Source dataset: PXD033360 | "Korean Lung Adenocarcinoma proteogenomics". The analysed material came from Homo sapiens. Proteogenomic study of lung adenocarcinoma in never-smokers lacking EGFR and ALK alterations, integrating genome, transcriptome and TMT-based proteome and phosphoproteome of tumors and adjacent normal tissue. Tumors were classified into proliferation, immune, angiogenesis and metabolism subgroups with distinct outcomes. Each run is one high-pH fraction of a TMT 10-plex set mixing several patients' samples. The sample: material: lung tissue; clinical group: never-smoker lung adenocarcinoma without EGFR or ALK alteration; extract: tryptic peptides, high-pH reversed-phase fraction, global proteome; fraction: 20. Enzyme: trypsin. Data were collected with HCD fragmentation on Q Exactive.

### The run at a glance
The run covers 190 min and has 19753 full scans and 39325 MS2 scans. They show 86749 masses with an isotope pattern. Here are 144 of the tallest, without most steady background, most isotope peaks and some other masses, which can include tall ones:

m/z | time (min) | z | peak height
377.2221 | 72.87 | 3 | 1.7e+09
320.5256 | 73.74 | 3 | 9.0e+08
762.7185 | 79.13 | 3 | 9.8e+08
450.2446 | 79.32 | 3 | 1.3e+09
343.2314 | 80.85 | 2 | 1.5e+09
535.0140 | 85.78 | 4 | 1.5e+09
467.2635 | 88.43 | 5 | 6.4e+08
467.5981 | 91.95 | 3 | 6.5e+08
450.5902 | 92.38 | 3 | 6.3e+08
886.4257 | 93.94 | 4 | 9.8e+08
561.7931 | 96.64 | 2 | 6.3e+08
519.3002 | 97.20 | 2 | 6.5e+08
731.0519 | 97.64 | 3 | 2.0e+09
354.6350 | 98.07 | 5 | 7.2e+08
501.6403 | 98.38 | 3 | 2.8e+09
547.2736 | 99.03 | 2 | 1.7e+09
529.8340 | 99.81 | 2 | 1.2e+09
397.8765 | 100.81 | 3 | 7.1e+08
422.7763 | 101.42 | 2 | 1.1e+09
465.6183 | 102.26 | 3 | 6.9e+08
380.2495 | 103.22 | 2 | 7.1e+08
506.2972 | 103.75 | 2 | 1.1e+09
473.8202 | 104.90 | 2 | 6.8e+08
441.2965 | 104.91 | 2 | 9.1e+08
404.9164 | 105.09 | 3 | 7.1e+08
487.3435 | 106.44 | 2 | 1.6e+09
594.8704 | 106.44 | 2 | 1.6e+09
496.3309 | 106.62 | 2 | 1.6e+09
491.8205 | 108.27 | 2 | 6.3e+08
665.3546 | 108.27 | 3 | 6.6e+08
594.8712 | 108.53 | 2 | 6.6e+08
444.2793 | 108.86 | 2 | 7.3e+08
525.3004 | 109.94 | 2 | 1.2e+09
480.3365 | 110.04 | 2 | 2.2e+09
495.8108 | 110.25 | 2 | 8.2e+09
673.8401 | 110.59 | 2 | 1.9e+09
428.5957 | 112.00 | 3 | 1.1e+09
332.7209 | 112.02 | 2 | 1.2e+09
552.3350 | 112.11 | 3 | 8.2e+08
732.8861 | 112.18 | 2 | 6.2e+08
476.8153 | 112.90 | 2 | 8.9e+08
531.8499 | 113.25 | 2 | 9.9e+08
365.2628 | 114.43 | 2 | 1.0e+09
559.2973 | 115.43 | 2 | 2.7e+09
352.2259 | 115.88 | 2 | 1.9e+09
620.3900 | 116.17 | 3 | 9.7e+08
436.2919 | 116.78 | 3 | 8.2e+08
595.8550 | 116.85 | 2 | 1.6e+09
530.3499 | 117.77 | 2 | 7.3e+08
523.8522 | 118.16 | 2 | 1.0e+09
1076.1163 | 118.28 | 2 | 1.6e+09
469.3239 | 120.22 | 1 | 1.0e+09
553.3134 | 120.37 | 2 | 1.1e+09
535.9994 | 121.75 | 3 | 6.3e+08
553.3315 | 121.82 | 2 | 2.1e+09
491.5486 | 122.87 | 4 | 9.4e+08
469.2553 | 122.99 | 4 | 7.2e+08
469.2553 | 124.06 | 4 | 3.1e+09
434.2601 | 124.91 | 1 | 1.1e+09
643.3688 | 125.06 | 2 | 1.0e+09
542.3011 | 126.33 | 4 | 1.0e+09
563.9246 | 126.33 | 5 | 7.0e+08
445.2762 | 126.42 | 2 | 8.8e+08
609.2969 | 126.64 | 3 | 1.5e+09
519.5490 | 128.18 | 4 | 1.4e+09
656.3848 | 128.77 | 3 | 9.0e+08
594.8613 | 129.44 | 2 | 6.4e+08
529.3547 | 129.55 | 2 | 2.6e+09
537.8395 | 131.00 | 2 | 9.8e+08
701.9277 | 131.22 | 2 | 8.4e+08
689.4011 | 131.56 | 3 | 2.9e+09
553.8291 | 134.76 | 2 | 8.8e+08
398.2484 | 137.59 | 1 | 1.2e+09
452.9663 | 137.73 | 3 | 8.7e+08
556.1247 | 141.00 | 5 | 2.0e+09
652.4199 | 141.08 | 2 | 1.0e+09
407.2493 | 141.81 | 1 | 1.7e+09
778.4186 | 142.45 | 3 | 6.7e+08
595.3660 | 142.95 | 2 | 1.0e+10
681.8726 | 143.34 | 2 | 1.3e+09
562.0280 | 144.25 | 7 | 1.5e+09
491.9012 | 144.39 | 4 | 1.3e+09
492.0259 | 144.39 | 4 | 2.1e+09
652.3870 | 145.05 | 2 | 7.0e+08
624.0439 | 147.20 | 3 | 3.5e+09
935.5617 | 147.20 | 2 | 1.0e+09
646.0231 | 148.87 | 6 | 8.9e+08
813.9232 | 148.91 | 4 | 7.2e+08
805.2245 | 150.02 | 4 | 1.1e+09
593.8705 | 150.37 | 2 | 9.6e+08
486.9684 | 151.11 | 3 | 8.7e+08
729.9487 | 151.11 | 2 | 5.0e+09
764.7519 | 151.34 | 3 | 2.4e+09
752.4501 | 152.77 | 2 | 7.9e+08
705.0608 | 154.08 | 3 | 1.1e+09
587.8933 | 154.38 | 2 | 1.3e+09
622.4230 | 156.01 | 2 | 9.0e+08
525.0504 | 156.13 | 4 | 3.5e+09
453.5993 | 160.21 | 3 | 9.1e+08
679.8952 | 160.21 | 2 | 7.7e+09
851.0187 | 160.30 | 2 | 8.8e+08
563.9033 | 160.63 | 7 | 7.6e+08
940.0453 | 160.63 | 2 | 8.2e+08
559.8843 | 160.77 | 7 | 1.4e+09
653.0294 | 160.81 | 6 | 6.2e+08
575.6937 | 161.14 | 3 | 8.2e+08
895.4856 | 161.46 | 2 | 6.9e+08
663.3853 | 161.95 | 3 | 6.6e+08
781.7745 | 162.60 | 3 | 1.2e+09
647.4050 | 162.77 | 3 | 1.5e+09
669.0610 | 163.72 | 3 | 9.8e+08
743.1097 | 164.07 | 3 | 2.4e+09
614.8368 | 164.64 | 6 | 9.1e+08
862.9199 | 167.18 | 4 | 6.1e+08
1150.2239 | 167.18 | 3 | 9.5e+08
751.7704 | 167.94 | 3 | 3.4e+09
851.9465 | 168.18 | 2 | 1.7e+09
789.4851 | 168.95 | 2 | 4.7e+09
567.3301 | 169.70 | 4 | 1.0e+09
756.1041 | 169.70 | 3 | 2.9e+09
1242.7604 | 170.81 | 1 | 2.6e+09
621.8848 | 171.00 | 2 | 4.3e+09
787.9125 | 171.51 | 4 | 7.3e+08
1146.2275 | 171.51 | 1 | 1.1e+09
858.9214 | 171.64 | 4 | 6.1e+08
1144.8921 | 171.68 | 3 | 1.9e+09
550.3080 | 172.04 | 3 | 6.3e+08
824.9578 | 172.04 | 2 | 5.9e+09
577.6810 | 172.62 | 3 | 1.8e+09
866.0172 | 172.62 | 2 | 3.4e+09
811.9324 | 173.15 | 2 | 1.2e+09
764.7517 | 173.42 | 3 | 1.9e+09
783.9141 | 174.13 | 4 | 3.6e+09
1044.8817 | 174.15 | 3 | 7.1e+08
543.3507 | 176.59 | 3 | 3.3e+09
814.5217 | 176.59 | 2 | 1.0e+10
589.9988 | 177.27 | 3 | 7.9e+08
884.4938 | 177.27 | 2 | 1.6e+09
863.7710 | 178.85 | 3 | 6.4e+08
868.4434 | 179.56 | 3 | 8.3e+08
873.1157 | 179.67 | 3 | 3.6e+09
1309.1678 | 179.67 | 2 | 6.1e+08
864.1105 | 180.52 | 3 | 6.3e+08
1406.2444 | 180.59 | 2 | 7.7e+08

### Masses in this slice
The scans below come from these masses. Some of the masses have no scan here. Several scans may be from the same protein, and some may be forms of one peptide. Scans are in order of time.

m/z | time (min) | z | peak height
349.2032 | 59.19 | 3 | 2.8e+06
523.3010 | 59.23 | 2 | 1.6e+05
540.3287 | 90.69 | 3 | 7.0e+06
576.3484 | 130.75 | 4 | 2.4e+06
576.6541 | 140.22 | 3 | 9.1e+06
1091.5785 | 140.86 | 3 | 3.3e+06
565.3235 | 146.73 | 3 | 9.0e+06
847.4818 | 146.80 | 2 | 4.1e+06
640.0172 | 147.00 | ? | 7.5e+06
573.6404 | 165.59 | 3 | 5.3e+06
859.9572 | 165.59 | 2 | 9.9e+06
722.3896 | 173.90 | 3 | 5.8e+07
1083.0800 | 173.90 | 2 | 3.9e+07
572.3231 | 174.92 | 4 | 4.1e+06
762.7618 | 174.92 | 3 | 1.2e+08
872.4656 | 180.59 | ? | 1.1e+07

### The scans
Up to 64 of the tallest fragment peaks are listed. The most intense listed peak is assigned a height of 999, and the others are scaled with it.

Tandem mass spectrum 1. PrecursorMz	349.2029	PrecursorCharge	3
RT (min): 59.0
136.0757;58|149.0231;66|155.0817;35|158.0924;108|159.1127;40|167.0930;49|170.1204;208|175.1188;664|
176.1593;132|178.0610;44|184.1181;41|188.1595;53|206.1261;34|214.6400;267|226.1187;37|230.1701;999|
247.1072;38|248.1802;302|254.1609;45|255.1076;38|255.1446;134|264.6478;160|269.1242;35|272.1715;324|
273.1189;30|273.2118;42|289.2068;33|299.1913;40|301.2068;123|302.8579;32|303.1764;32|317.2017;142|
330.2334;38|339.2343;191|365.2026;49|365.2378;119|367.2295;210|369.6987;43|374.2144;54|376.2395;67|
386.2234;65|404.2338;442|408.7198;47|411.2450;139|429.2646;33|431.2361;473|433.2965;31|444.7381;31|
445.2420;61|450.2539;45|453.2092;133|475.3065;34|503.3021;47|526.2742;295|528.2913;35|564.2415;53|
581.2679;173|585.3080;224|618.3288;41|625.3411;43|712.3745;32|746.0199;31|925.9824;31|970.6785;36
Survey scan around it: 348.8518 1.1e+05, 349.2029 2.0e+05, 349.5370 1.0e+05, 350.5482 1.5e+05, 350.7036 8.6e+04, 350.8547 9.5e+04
Possible sequences:
* [+229.1629]-SSVDRPR (confident, 99%)
Peak annotations: y1 at 175.1188 | y2 at 272.1715 | y3^2 at 214.6400 | y6^2 at 365.2026 | b1 at 317.2017 | b2 at 404.2338 | b3 at 503.3021 | b4 at 618.3288 | y1-17 at 158.0924 | y2-18 at 254.1609 | y2-17 at 255.1446 | y3-17 at 411.2450 | y3-17^2 at 206.1261 | y4-17 at 526.2742 | y5-17 at 625.3411 | y6-17 at 712.3745 | b2-18 at 386.2234 | a1 at 289.2068 | a2 at 376.2395 | a3 at 475.3065 | tag ion at 230.1701

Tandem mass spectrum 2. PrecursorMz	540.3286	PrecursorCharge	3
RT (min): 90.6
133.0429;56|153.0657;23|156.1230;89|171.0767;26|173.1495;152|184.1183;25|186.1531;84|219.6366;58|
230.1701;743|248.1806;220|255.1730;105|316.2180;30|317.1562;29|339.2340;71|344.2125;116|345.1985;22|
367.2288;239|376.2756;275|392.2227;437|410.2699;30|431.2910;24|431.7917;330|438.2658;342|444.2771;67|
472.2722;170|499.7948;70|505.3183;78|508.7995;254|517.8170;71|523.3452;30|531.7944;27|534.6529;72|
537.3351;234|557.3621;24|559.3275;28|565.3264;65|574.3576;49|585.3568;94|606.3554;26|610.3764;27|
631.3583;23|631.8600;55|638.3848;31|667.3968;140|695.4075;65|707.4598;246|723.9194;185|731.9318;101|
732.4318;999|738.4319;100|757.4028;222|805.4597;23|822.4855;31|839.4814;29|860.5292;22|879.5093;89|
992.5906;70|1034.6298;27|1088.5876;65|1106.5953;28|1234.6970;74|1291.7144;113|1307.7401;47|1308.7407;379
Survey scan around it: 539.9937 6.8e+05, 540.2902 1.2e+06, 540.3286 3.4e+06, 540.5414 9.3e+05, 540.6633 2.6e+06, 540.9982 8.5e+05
Possible sequences:
* [+229.1629]-NQIGDK[+229.1629]EK[+229.1629] (confident, 99%)
Peak annotations: y1 at 376.2756 | y2 at 505.3183 | y3^2 at 431.7917 | y5 at 1034.6298 | y5^2 at 517.8170 | y6^2 at 574.3576 | y7^2 at 638.3848 | b1 at 344.2125 | b2 at 472.2722 | b3 at 585.3568 | b5 at 757.4028 | a1 at 316.2180 | a2 at 444.2771 | a3 at 557.3621 | precursor-17^3 at 534.6529 | tag ion at 230.1701

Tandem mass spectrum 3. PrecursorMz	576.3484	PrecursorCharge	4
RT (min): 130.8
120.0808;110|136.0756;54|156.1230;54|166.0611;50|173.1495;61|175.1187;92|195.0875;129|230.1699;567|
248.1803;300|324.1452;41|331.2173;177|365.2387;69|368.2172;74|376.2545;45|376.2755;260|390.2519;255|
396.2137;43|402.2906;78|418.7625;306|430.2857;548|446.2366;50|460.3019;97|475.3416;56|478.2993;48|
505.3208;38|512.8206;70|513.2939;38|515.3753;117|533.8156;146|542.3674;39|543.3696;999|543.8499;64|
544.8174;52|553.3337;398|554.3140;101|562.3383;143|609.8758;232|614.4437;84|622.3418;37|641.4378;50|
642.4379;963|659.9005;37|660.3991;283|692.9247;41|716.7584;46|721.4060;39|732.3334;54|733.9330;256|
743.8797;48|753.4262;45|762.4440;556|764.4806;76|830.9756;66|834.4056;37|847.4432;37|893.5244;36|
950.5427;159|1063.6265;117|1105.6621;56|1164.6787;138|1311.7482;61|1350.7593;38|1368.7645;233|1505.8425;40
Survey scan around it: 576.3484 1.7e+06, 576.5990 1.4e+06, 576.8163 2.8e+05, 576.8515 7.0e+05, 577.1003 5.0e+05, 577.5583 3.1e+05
Possible sequences:
* [+229.1629]-TVIVHGFTLGEK[+229.1629]GEK[+229.1629] (confident, 99%)
Peak annotations: y1 at 376.2755 | y2 at 505.3208 | y3 at 562.3383 | y4^2 at 460.3019 | y6 at 1105.6621 | y6^2 at 553.3337 | y7^2 at 609.8758 | y8^2 at 660.3991 | y9^2 at 733.9330 | y10^2 at 762.4440 | y11^2 at 830.9756 | y11^3 at 554.3140 | b1 at 331.2173 | b2 at 430.2857 | b3 at 543.3696 | b4 at 642.4379 | b5^2 at 390.2519 | b6^2 at 418.7625 | y6-17^2 at 544.8174 | b8-18^2 at 533.8156 | a2 at 402.2906 | a3 at 515.3753 | a4 at 614.4437 | int(HG) at 195.0875 | F immonium at 120.0808 | tag ion at 230.1699

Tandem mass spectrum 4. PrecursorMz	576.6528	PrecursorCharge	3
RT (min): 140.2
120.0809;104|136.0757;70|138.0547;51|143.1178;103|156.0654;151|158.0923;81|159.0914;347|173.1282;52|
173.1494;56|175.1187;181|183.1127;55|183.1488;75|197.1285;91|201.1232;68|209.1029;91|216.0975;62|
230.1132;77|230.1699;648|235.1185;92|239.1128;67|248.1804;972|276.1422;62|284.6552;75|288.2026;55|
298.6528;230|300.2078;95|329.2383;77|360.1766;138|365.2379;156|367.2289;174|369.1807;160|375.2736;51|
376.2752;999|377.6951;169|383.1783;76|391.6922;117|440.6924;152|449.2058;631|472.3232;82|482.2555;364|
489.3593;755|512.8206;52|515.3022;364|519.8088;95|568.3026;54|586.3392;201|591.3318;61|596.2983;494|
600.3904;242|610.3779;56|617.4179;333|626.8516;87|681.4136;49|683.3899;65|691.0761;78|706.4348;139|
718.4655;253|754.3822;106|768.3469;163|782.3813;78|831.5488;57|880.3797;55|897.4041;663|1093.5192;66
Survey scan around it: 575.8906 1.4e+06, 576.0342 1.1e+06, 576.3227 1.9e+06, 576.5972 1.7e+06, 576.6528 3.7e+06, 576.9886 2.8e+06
Possible sequences:
* [+229.1629]-HDNWDLTQLK[+229.1629] (confident, 99%)
Peak annotations: y1 at 376.2752 | y2 at 489.3593 | y3 at 617.4179 | y4 at 718.4655 | y5 at 831.5488 | b1 at 367.2289 | b2 at 482.2555 | b3 at 596.2983 | b3^2 at 298.6528 | b4 at 782.3813 | b4^2 at 391.6922 | b5 at 897.4041 | b5^2 at 449.2058 | y3-17 at 600.3904 | b4-17^2 at 383.1783 | b5-17 at 880.3797 | b5-17^2 at 440.6924 | b7-18 at 1093.5192 | a3 at 568.3026 | a4 at 754.3822 | int(TQ) at 230.1132 | W immonium at 159.0914 | tag ion at 230.1699

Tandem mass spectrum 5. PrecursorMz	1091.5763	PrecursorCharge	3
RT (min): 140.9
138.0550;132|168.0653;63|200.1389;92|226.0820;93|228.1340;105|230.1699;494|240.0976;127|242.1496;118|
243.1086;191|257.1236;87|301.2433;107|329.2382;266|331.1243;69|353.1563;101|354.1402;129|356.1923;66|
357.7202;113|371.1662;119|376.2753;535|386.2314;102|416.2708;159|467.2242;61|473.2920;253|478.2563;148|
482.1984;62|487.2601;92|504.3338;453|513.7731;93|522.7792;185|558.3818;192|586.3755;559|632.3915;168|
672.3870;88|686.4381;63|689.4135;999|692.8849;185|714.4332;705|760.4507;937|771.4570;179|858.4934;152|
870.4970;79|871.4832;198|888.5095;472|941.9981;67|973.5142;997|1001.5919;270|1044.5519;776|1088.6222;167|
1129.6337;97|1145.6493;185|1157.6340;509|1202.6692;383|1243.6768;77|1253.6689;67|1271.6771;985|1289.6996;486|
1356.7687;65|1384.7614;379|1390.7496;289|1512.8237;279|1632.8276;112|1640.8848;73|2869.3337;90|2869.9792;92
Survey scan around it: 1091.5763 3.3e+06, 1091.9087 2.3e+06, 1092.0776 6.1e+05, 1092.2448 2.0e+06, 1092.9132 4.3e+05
Possible sequences:
* [+229.1629]-VSGLQGSDALNIQQNQTSGGSLQAGQQK[+229.1629] (confident, 99%)
Peak annotations: y1 at 376.2753 | y2 at 504.3338 | y3 at 632.3915 | y4 at 689.4135 | y5 at 760.4507 | y6 at 888.5095 | y7 at 1001.5919 | y8 at 1088.6222 | y9 at 1145.6493 | y10 at 1202.6692 | y11 at 1289.6996 | y12 at 1390.7496 | b1 at 329.2382 | b2 at 416.2708 | b3 at 473.2920 | b4 at 586.3755 | b5 at 714.4332 | b6 at 771.4570 | b7 at 858.4934 | b8 at 973.5142 | b9 at 1044.5519 | b10 at 1157.6340 | b11 at 1271.6771 | b12 at 1384.7614 | b13 at 1512.8237 | b14 at 1640.8848 | y4-17 at 672.3870 | y6-17 at 871.4832 | b11-18 at 1253.6689 | a1 at 301.2433 | a4 at 558.3818 | a5 at 686.4381 | a10 at 1129.6337 | a11 at 1243.6768 | a12 at 1356.7687 | int(LN-28) at 200.1389 | int(LN) at 228.1340 | int(LQ) at 242.1496 | int(QN) at 243.1086 | int(QQ) at 257.1236 | int(GSDA) at 331.1243 | int(NIQ) at 356.1923 | int(QQN) at 371.1662 | tag ion at 230.1699

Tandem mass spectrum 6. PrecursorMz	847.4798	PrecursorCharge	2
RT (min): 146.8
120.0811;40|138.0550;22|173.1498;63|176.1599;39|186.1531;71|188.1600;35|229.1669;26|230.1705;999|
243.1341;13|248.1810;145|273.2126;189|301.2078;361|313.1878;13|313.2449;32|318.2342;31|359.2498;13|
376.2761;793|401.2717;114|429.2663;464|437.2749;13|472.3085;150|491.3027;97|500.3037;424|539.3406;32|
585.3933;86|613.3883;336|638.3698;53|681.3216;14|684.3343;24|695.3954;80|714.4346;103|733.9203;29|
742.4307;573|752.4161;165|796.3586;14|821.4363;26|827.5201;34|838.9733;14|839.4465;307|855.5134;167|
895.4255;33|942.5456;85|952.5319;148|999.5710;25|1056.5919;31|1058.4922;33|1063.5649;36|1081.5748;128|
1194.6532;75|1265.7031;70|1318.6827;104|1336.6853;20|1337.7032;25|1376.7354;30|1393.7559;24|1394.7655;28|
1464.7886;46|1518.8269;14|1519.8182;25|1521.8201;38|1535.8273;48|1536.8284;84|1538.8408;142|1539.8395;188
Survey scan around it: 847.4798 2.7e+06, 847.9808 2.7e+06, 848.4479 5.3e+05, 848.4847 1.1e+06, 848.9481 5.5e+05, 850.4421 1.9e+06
Possible sequences:
* [+229.1629]-AQALEISGGFDK[+229.1629] (confident, 99%)
Peak annotations: y1 at 376.2761 | y2 at 491.3027 | y3 at 638.3698 | y4 at 695.3954 | y5 at 752.4161 | y6 at 839.4465 | y7 at 952.5319 | y8 at 1081.5748 | y9 at 1194.6532 | y10 at 1265.7031 | y11 at 1393.7559 | b1 at 301.2078 | b2 at 429.2663 | b3 at 500.3037 | b4 at 613.3883 | b5 at 742.4307 | b6 at 855.5134 | b7 at 942.5456 | b8 at 999.5710 | b9 at 1056.5919 | b11 at 1318.6827 | y1-17 at 359.2498 | y6-18 at 821.4363 | y8-18 at 1063.5649 | y11-17 at 1376.7354 | a1 at 273.2126 | a2 at 401.2717 | a3 at 472.3085 | a4 at 585.3933 | a5 at 714.4346 | a6 at 827.5201 | precursor-17^2 at 838.9733 | int(LE) at 243.1341 | int(QAL) at 313.1878 | F immonium at 120.0811 | tag ion at 230.1705 | y11+i at 1394.7655

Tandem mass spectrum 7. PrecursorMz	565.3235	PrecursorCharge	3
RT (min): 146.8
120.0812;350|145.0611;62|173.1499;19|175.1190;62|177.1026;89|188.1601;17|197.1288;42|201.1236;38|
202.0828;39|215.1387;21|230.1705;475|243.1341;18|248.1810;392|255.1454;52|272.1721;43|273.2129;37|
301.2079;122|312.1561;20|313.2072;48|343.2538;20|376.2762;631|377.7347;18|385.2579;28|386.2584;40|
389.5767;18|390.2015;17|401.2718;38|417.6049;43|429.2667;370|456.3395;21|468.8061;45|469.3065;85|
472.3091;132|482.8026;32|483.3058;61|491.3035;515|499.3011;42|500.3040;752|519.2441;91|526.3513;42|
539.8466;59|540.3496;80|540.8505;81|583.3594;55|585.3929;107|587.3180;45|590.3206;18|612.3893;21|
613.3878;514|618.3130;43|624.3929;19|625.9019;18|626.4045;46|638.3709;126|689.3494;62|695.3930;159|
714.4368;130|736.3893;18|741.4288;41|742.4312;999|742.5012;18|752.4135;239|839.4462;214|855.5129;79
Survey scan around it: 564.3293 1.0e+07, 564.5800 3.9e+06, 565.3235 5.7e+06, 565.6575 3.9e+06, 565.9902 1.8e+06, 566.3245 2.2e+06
The same neutral mass as scan 6, at another charge and at about the same time. Shared peaks include that scan's b5, b6, y1, y2, y3, y4, y5 and y6.
Possible sequences:
* [+229.1629]-AQALEISGGFDK[+229.1629] (confident, 99%)
Peak annotations: y1 at 376.2762 | y2 at 491.3035 | y3 at 638.3709 | y4 at 695.3930 | y5 at 752.4135 | y6 at 839.4462 | b1 at 301.2079 | b2 at 429.2667 | b3 at 500.3040 | b4 at 613.3878 | b5 at 742.4312 | b6 at 855.5129 | a1 at 273.2129 | a2 at 401.2718 | a3 at 472.3091 | a4 at 585.3929 | a5 at 714.4368 | int(SG) at 145.0611 | int(IS) at 201.1236 | int(SGG) at 202.0828 | int(LE-28) at 215.1387 | int(LE) at 243.1341 | F immonium at 120.0812 | tag ion at 230.1705

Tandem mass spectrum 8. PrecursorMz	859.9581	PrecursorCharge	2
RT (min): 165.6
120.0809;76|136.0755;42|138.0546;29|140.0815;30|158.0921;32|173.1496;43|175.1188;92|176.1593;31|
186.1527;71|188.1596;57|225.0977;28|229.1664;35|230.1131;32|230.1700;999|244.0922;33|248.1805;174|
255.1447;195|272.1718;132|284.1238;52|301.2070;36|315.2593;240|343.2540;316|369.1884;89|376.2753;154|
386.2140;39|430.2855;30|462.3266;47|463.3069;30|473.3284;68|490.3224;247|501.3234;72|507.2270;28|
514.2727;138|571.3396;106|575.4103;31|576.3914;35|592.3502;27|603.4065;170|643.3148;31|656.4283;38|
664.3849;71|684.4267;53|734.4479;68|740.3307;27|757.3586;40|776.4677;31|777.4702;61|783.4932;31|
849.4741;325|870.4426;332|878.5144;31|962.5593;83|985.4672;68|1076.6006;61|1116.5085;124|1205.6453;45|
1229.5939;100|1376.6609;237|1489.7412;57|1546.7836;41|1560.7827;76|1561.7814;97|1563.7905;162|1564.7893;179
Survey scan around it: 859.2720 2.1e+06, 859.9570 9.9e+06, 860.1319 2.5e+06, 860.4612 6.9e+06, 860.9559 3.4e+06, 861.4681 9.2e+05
Possible sequences:
* [+229.1629]-IFLMDLNEQNPR (confident, 99%)
Peak annotations: y1 at 175.1188 | y2 at 272.1718 | y3 at 386.2140 | y4 at 514.2727 | y5 at 643.3148 | y6 at 757.3586 | y7 at 870.4426 | y8 at 985.4672 | y9 at 1116.5085 | y10 at 1229.5939 | y11 at 1376.6609 | b1 at 343.2540 | b2 at 490.3224 | b3 at 603.4065 | b4 at 734.4479 | b5 at 849.4741 | b6 at 962.5593 | b7 at 1076.6006 | b8 at 1205.6453 | y1-17 at 158.0921 | y2-17 at 255.1447 | y3-17 at 369.1884 | y6-17 at 740.3307 | a1 at 315.2593 | a2 at 462.3266 | a3 at 575.4103 | int(NE) at 244.0922 | int(FLMD) at 507.2270 | F immonium at 120.0809 | tag ion at 230.1700

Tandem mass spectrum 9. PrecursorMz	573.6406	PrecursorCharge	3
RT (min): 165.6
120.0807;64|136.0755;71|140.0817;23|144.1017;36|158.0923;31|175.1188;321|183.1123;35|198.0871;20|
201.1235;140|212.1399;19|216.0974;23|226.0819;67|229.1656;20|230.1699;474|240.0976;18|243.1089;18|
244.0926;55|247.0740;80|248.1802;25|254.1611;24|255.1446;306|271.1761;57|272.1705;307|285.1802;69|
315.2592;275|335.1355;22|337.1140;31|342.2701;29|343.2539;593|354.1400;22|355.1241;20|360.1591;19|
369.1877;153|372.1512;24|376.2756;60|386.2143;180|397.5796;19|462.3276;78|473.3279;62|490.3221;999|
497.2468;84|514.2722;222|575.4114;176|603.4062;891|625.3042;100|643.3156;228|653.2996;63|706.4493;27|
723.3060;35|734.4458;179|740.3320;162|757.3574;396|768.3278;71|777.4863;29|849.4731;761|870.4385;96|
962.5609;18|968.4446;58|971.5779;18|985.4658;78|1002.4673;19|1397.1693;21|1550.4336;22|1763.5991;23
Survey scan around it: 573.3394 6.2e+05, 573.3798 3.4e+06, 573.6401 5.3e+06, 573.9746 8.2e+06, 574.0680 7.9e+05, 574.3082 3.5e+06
The same neutral mass as scan 8, at another charge and at about the same time. Shared peaks include that scan's y1, y2, y3, y4, y5, y6, y7 and y8.
Possible sequences:
* [+229.1629]-IFLMDLNEQNPR (confident, 99%)
Peak annotations: y1 at 175.1188 | y2 at 272.1705 | y3 at 386.2143 | y4 at 514.2722 | y5 at 643.3156 | y6 at 757.3574 | y7 at 870.4385 | y8 at 985.4658 | b1 at 343.2539 | b2 at 490.3221 | b3 at 603.4062 | b4 at 734.4458 | b5 at 849.4731 | b6 at 962.5609 | y1-17 at 158.0923 | y2-18 at 254.1611 | y2-17 at 255.1446 | y3-17 at 369.1877 | y4-17 at 497.2468 | y5-18 at 625.3042 | y6-17 at 740.3320 | y8-17 at 968.4446 | a1 at 315.2592 | a2 at 462.3276 | a3 at 575.4114 | a4 at 706.4493 | int(NE-28) at 216.0974 | int(NE-18) at 226.0819 | int(QN) at 243.1089 | int(NE) at 244.0926 | int(MD) at 247.0740 | int(NEQ-18) at 354.1400 | int(LMD) at 360.1591 | int(NEQ) at 372.1512 | F immonium at 120.0807 | tag ion at 230.1699

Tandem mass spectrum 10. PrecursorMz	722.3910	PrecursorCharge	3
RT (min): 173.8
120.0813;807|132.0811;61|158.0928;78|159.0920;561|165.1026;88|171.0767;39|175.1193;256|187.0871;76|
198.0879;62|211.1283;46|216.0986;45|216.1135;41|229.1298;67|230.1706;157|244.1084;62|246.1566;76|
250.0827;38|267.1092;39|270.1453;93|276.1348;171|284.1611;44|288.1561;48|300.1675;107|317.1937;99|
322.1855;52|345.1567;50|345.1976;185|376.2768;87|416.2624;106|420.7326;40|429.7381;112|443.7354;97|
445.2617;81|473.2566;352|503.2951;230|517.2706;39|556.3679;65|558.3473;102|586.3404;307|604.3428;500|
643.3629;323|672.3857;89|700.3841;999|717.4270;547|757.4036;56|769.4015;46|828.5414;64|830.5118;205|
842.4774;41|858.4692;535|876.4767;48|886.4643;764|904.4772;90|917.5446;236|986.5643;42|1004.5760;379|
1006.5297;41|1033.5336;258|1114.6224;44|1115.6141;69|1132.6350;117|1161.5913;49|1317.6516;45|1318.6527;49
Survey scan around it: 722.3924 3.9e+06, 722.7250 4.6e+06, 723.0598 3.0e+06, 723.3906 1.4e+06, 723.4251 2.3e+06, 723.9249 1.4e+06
Possible sequences:
* [+229.1629]-DQLGGWFQSSLLTSVAAR (confident, 99%)
Peak annotations: y1 at 175.1193 | y2 at 246.1566 | y3 at 317.1937 | y4 at 416.2624 | y5 at 503.2951 | y6 at 604.3428 | y7 at 717.4270 | y8 at 830.5118 | y9 at 917.5446 | y10 at 1004.5760 | y11 at 1132.6350 | b1 at 345.1976 | b2 at 473.2566 | b3 at 586.3404 | b4 at 643.3629 | b5 at 700.3841 | b6 at 886.4643 | b7 at 1033.5336 | b8 at 1161.5913 | y1-17 at 158.0928 | y2-17 at 229.1298 | y3-17 at 300.1675 | y10-18 at 986.5643 | y11-18 at 1114.6224 | y11-17 at 1115.6141 | b10-18 at 1317.6516 | a2 at 445.2617 | a3 at 558.3473 | a5 at 672.3857 | a6 at 858.4692 | int(QS-18) at 198.0879 | int(QS) at 216.0986 | int(GW-28) at 216.1135 | int(GW) at 244.1084 | int(SSL-18) at 270.1453 | int(FQ) at 276.1348 | int(SSL) at 288.1561 | F immonium at 120.0813 | W immonium at 159.0920 | tag ion at 230.1706 | b10-18+i at 1318.6527

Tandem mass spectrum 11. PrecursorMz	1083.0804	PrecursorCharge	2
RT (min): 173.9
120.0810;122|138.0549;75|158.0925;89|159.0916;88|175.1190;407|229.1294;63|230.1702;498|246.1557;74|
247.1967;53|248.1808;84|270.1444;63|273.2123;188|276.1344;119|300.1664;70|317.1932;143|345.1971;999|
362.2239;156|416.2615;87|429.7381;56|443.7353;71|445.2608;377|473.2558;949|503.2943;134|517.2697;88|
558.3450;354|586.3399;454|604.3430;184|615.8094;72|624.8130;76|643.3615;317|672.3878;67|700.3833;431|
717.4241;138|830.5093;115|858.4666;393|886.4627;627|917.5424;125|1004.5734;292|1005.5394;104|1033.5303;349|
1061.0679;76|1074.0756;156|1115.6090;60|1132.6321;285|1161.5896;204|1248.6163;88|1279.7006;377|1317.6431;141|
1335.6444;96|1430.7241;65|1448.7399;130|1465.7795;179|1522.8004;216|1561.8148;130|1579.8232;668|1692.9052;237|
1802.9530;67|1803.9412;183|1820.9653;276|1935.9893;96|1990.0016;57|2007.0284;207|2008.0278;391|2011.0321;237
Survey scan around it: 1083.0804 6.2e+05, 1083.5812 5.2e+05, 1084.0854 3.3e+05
The same neutral mass as scan 10, in a different charge state and at about the same time. Recurring here: scan 10's y4, y5, y6, y7, y8, y9, y10 and y11.
Possible sequences:
* [+229.1629]-DQLGGWFQSSLLTSVAAR (confident, 99%)
Peak annotations: y1 at 175.1190 | y2 at 246.1557 | y3 at 317.1932 | y4 at 416.2615 | y5 at 503.2943 | y6 at 604.3430 | y7 at 717.4241 | y8 at 830.5093 | y9 at 917.5424 | y10 at 1004.5734 | y11 at 1132.6321 | y12 at 1279.7006 | y13 at 1465.7795 | y14 at 1522.8004 | y15 at 1579.8232 | y16 at 1692.9052 | y17 at 1820.9653 | b1 at 345.1971 | b2 at 473.2558 | b3 at 586.3399 | b4 at 643.3615 | b5 at 700.3833 | b6 at 886.4627 | b7 at 1033.5303 | b8 at 1161.5896 | b9 at 1248.6163 | b10 at 1335.6444 | b11 at 1448.7399 | b12 at 1561.8148 | y1-17 at 158.0925 | y2-17 at 229.1294 | y3-17 at 300.1664 | y11-17 at 1115.6090 | y17-18 at 1802.9530 | y17-17 at 1803.9412 | b10-18 at 1317.6431 | b11-18 at 1430.7241 | a2 at 445.2608 | a3 at 558.3450 | a5 at 672.3878 | a6 at 858.4666 | a7 at 1005.5394 | precursor-18^2 at 1074.0756 | int(FQ) at 276.1344 | F immonium at 120.0810 | W immonium at 159.0916 | tag ion at 230.1702

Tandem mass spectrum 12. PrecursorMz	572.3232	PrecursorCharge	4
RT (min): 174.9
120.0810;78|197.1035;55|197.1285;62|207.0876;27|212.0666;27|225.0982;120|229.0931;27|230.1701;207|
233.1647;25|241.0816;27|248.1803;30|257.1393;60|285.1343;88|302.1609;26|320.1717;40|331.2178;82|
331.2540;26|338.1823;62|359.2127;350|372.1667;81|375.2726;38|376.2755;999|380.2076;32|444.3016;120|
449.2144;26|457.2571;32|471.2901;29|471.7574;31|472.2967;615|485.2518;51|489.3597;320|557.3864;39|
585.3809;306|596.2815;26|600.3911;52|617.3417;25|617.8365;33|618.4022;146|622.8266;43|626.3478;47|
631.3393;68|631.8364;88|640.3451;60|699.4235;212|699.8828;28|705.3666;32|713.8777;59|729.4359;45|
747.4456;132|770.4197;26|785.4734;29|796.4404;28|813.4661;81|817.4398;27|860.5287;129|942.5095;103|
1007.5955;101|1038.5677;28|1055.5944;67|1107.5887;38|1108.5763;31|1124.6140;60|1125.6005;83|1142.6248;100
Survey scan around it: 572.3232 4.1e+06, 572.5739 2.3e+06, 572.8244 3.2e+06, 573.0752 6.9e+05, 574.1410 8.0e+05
Possible sequences:
* [+229.1629]-ELINNELSHFLEEIK[+229.1629] (confident, 99%)
Peak annotations: y1 at 376.2755 | y2 at 489.3597 | y3 at 618.4022 | y4 at 747.4456 | y5 at 860.5287 | y6 at 1007.5955 | b1 at 359.2127 | b2 at 472.2967 | b3 at 585.3809 | b4 at 699.4235 | b5 at 813.4661 | b6 at 942.5095 | b7 at 1055.5944 | b8 at 1142.6248 | b9^2 at 640.3451 | b10^2 at 713.8777 | b11^2 at 770.4197 | y3-18 at 600.3911 | y4-18 at 729.4359 | b5-17 at 796.4404 | b7-17 at 1038.5677 | b8-18 at 1124.6140 | b8-17 at 1125.6005 | b9-18^2 at 631.3393 | b9-17^2 at 631.8364 | b10-17^2 at 705.3666 | a1 at 331.2178 | a2 at 444.3016 | a3 at 557.3864 | a5 at 785.4734 | int(SH-28) at 197.1035 | int(SH-18) at 207.0876 | int(SH) at 225.0982 | int(NN) at 229.0931 | int(HF-28) at 257.1393 | int(HF) at 285.1343 | int(LSH-18) at 320.1717 | int(LSH) at 338.1823 | int(SHF) at 372.1667 | int(LSHF) at 485.2518 | F immonium at 120.0810 | tag ion at 230.1701

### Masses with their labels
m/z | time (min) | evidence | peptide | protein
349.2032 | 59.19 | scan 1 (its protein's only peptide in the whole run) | [+229.1629]-SSVDRPR | SORBS3 (rests on one peptide)
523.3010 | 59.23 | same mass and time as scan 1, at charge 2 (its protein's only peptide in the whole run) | [+229.1629]-SSVDRPR | SORBS3 (rests on one peptide)
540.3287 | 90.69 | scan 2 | [+229.1629]-NQIGDK[+229.1629]EK[+229.1629] | HSPA5
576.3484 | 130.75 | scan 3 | [+229.1629]-TVIVHGFTLGEK[+229.1629]GEK[+229.1629] | IARS2
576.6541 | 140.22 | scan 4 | [+229.1629]-HDNWDLTQLK[+229.1629] | PON3
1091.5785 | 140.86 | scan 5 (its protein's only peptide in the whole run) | [+229.1629]-VSGLQGSDALNIQQNQTSGGSLQAGQQK[+229.1629] | SP1 (rests on one peptide)
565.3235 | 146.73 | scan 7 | [+229.1629]-AQALEISGGFDK[+229.1629] | PON3
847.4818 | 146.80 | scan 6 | [+229.1629]-AQALEISGGFDK[+229.1629] | PON3
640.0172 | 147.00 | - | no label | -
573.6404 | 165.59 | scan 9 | [+229.1629]-IFLMDLNEQNPR | PON3
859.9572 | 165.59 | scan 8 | [+229.1629]-IFLMDLNEQNPR | PON3
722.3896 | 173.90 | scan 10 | [+229.1629]-DQLGGWFQSSLLTSVAAR | IARS2
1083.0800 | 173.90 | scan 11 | [+229.1629]-DQLGGWFQSSLLTSVAAR | IARS2
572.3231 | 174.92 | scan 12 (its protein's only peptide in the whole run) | [+229.1629]-ELINNELSHFLEEIK[+229.1629] | S100B (rests on one peptide)
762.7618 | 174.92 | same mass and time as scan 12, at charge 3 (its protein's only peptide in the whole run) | [+229.1629]-ELINNELSHFLEEIK[+229.1629] | S100B (rests on one peptide)
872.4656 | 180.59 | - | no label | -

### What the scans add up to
- Scans 3, 10 and 11: 2 peptides of Isoleucine--tRNA ligase, mitochondrial (IARS2, Q9NSE4). These scans cover residues 626-643 and 650-664 of its 1012 residues.
- Scans 4, 6, 7, 8 and 9: 3 peptides of Serum paraoxonase/lactonase 3 (PON3, Q15166). These scans cover residues 85-108 and 250-259 of its 354 residues.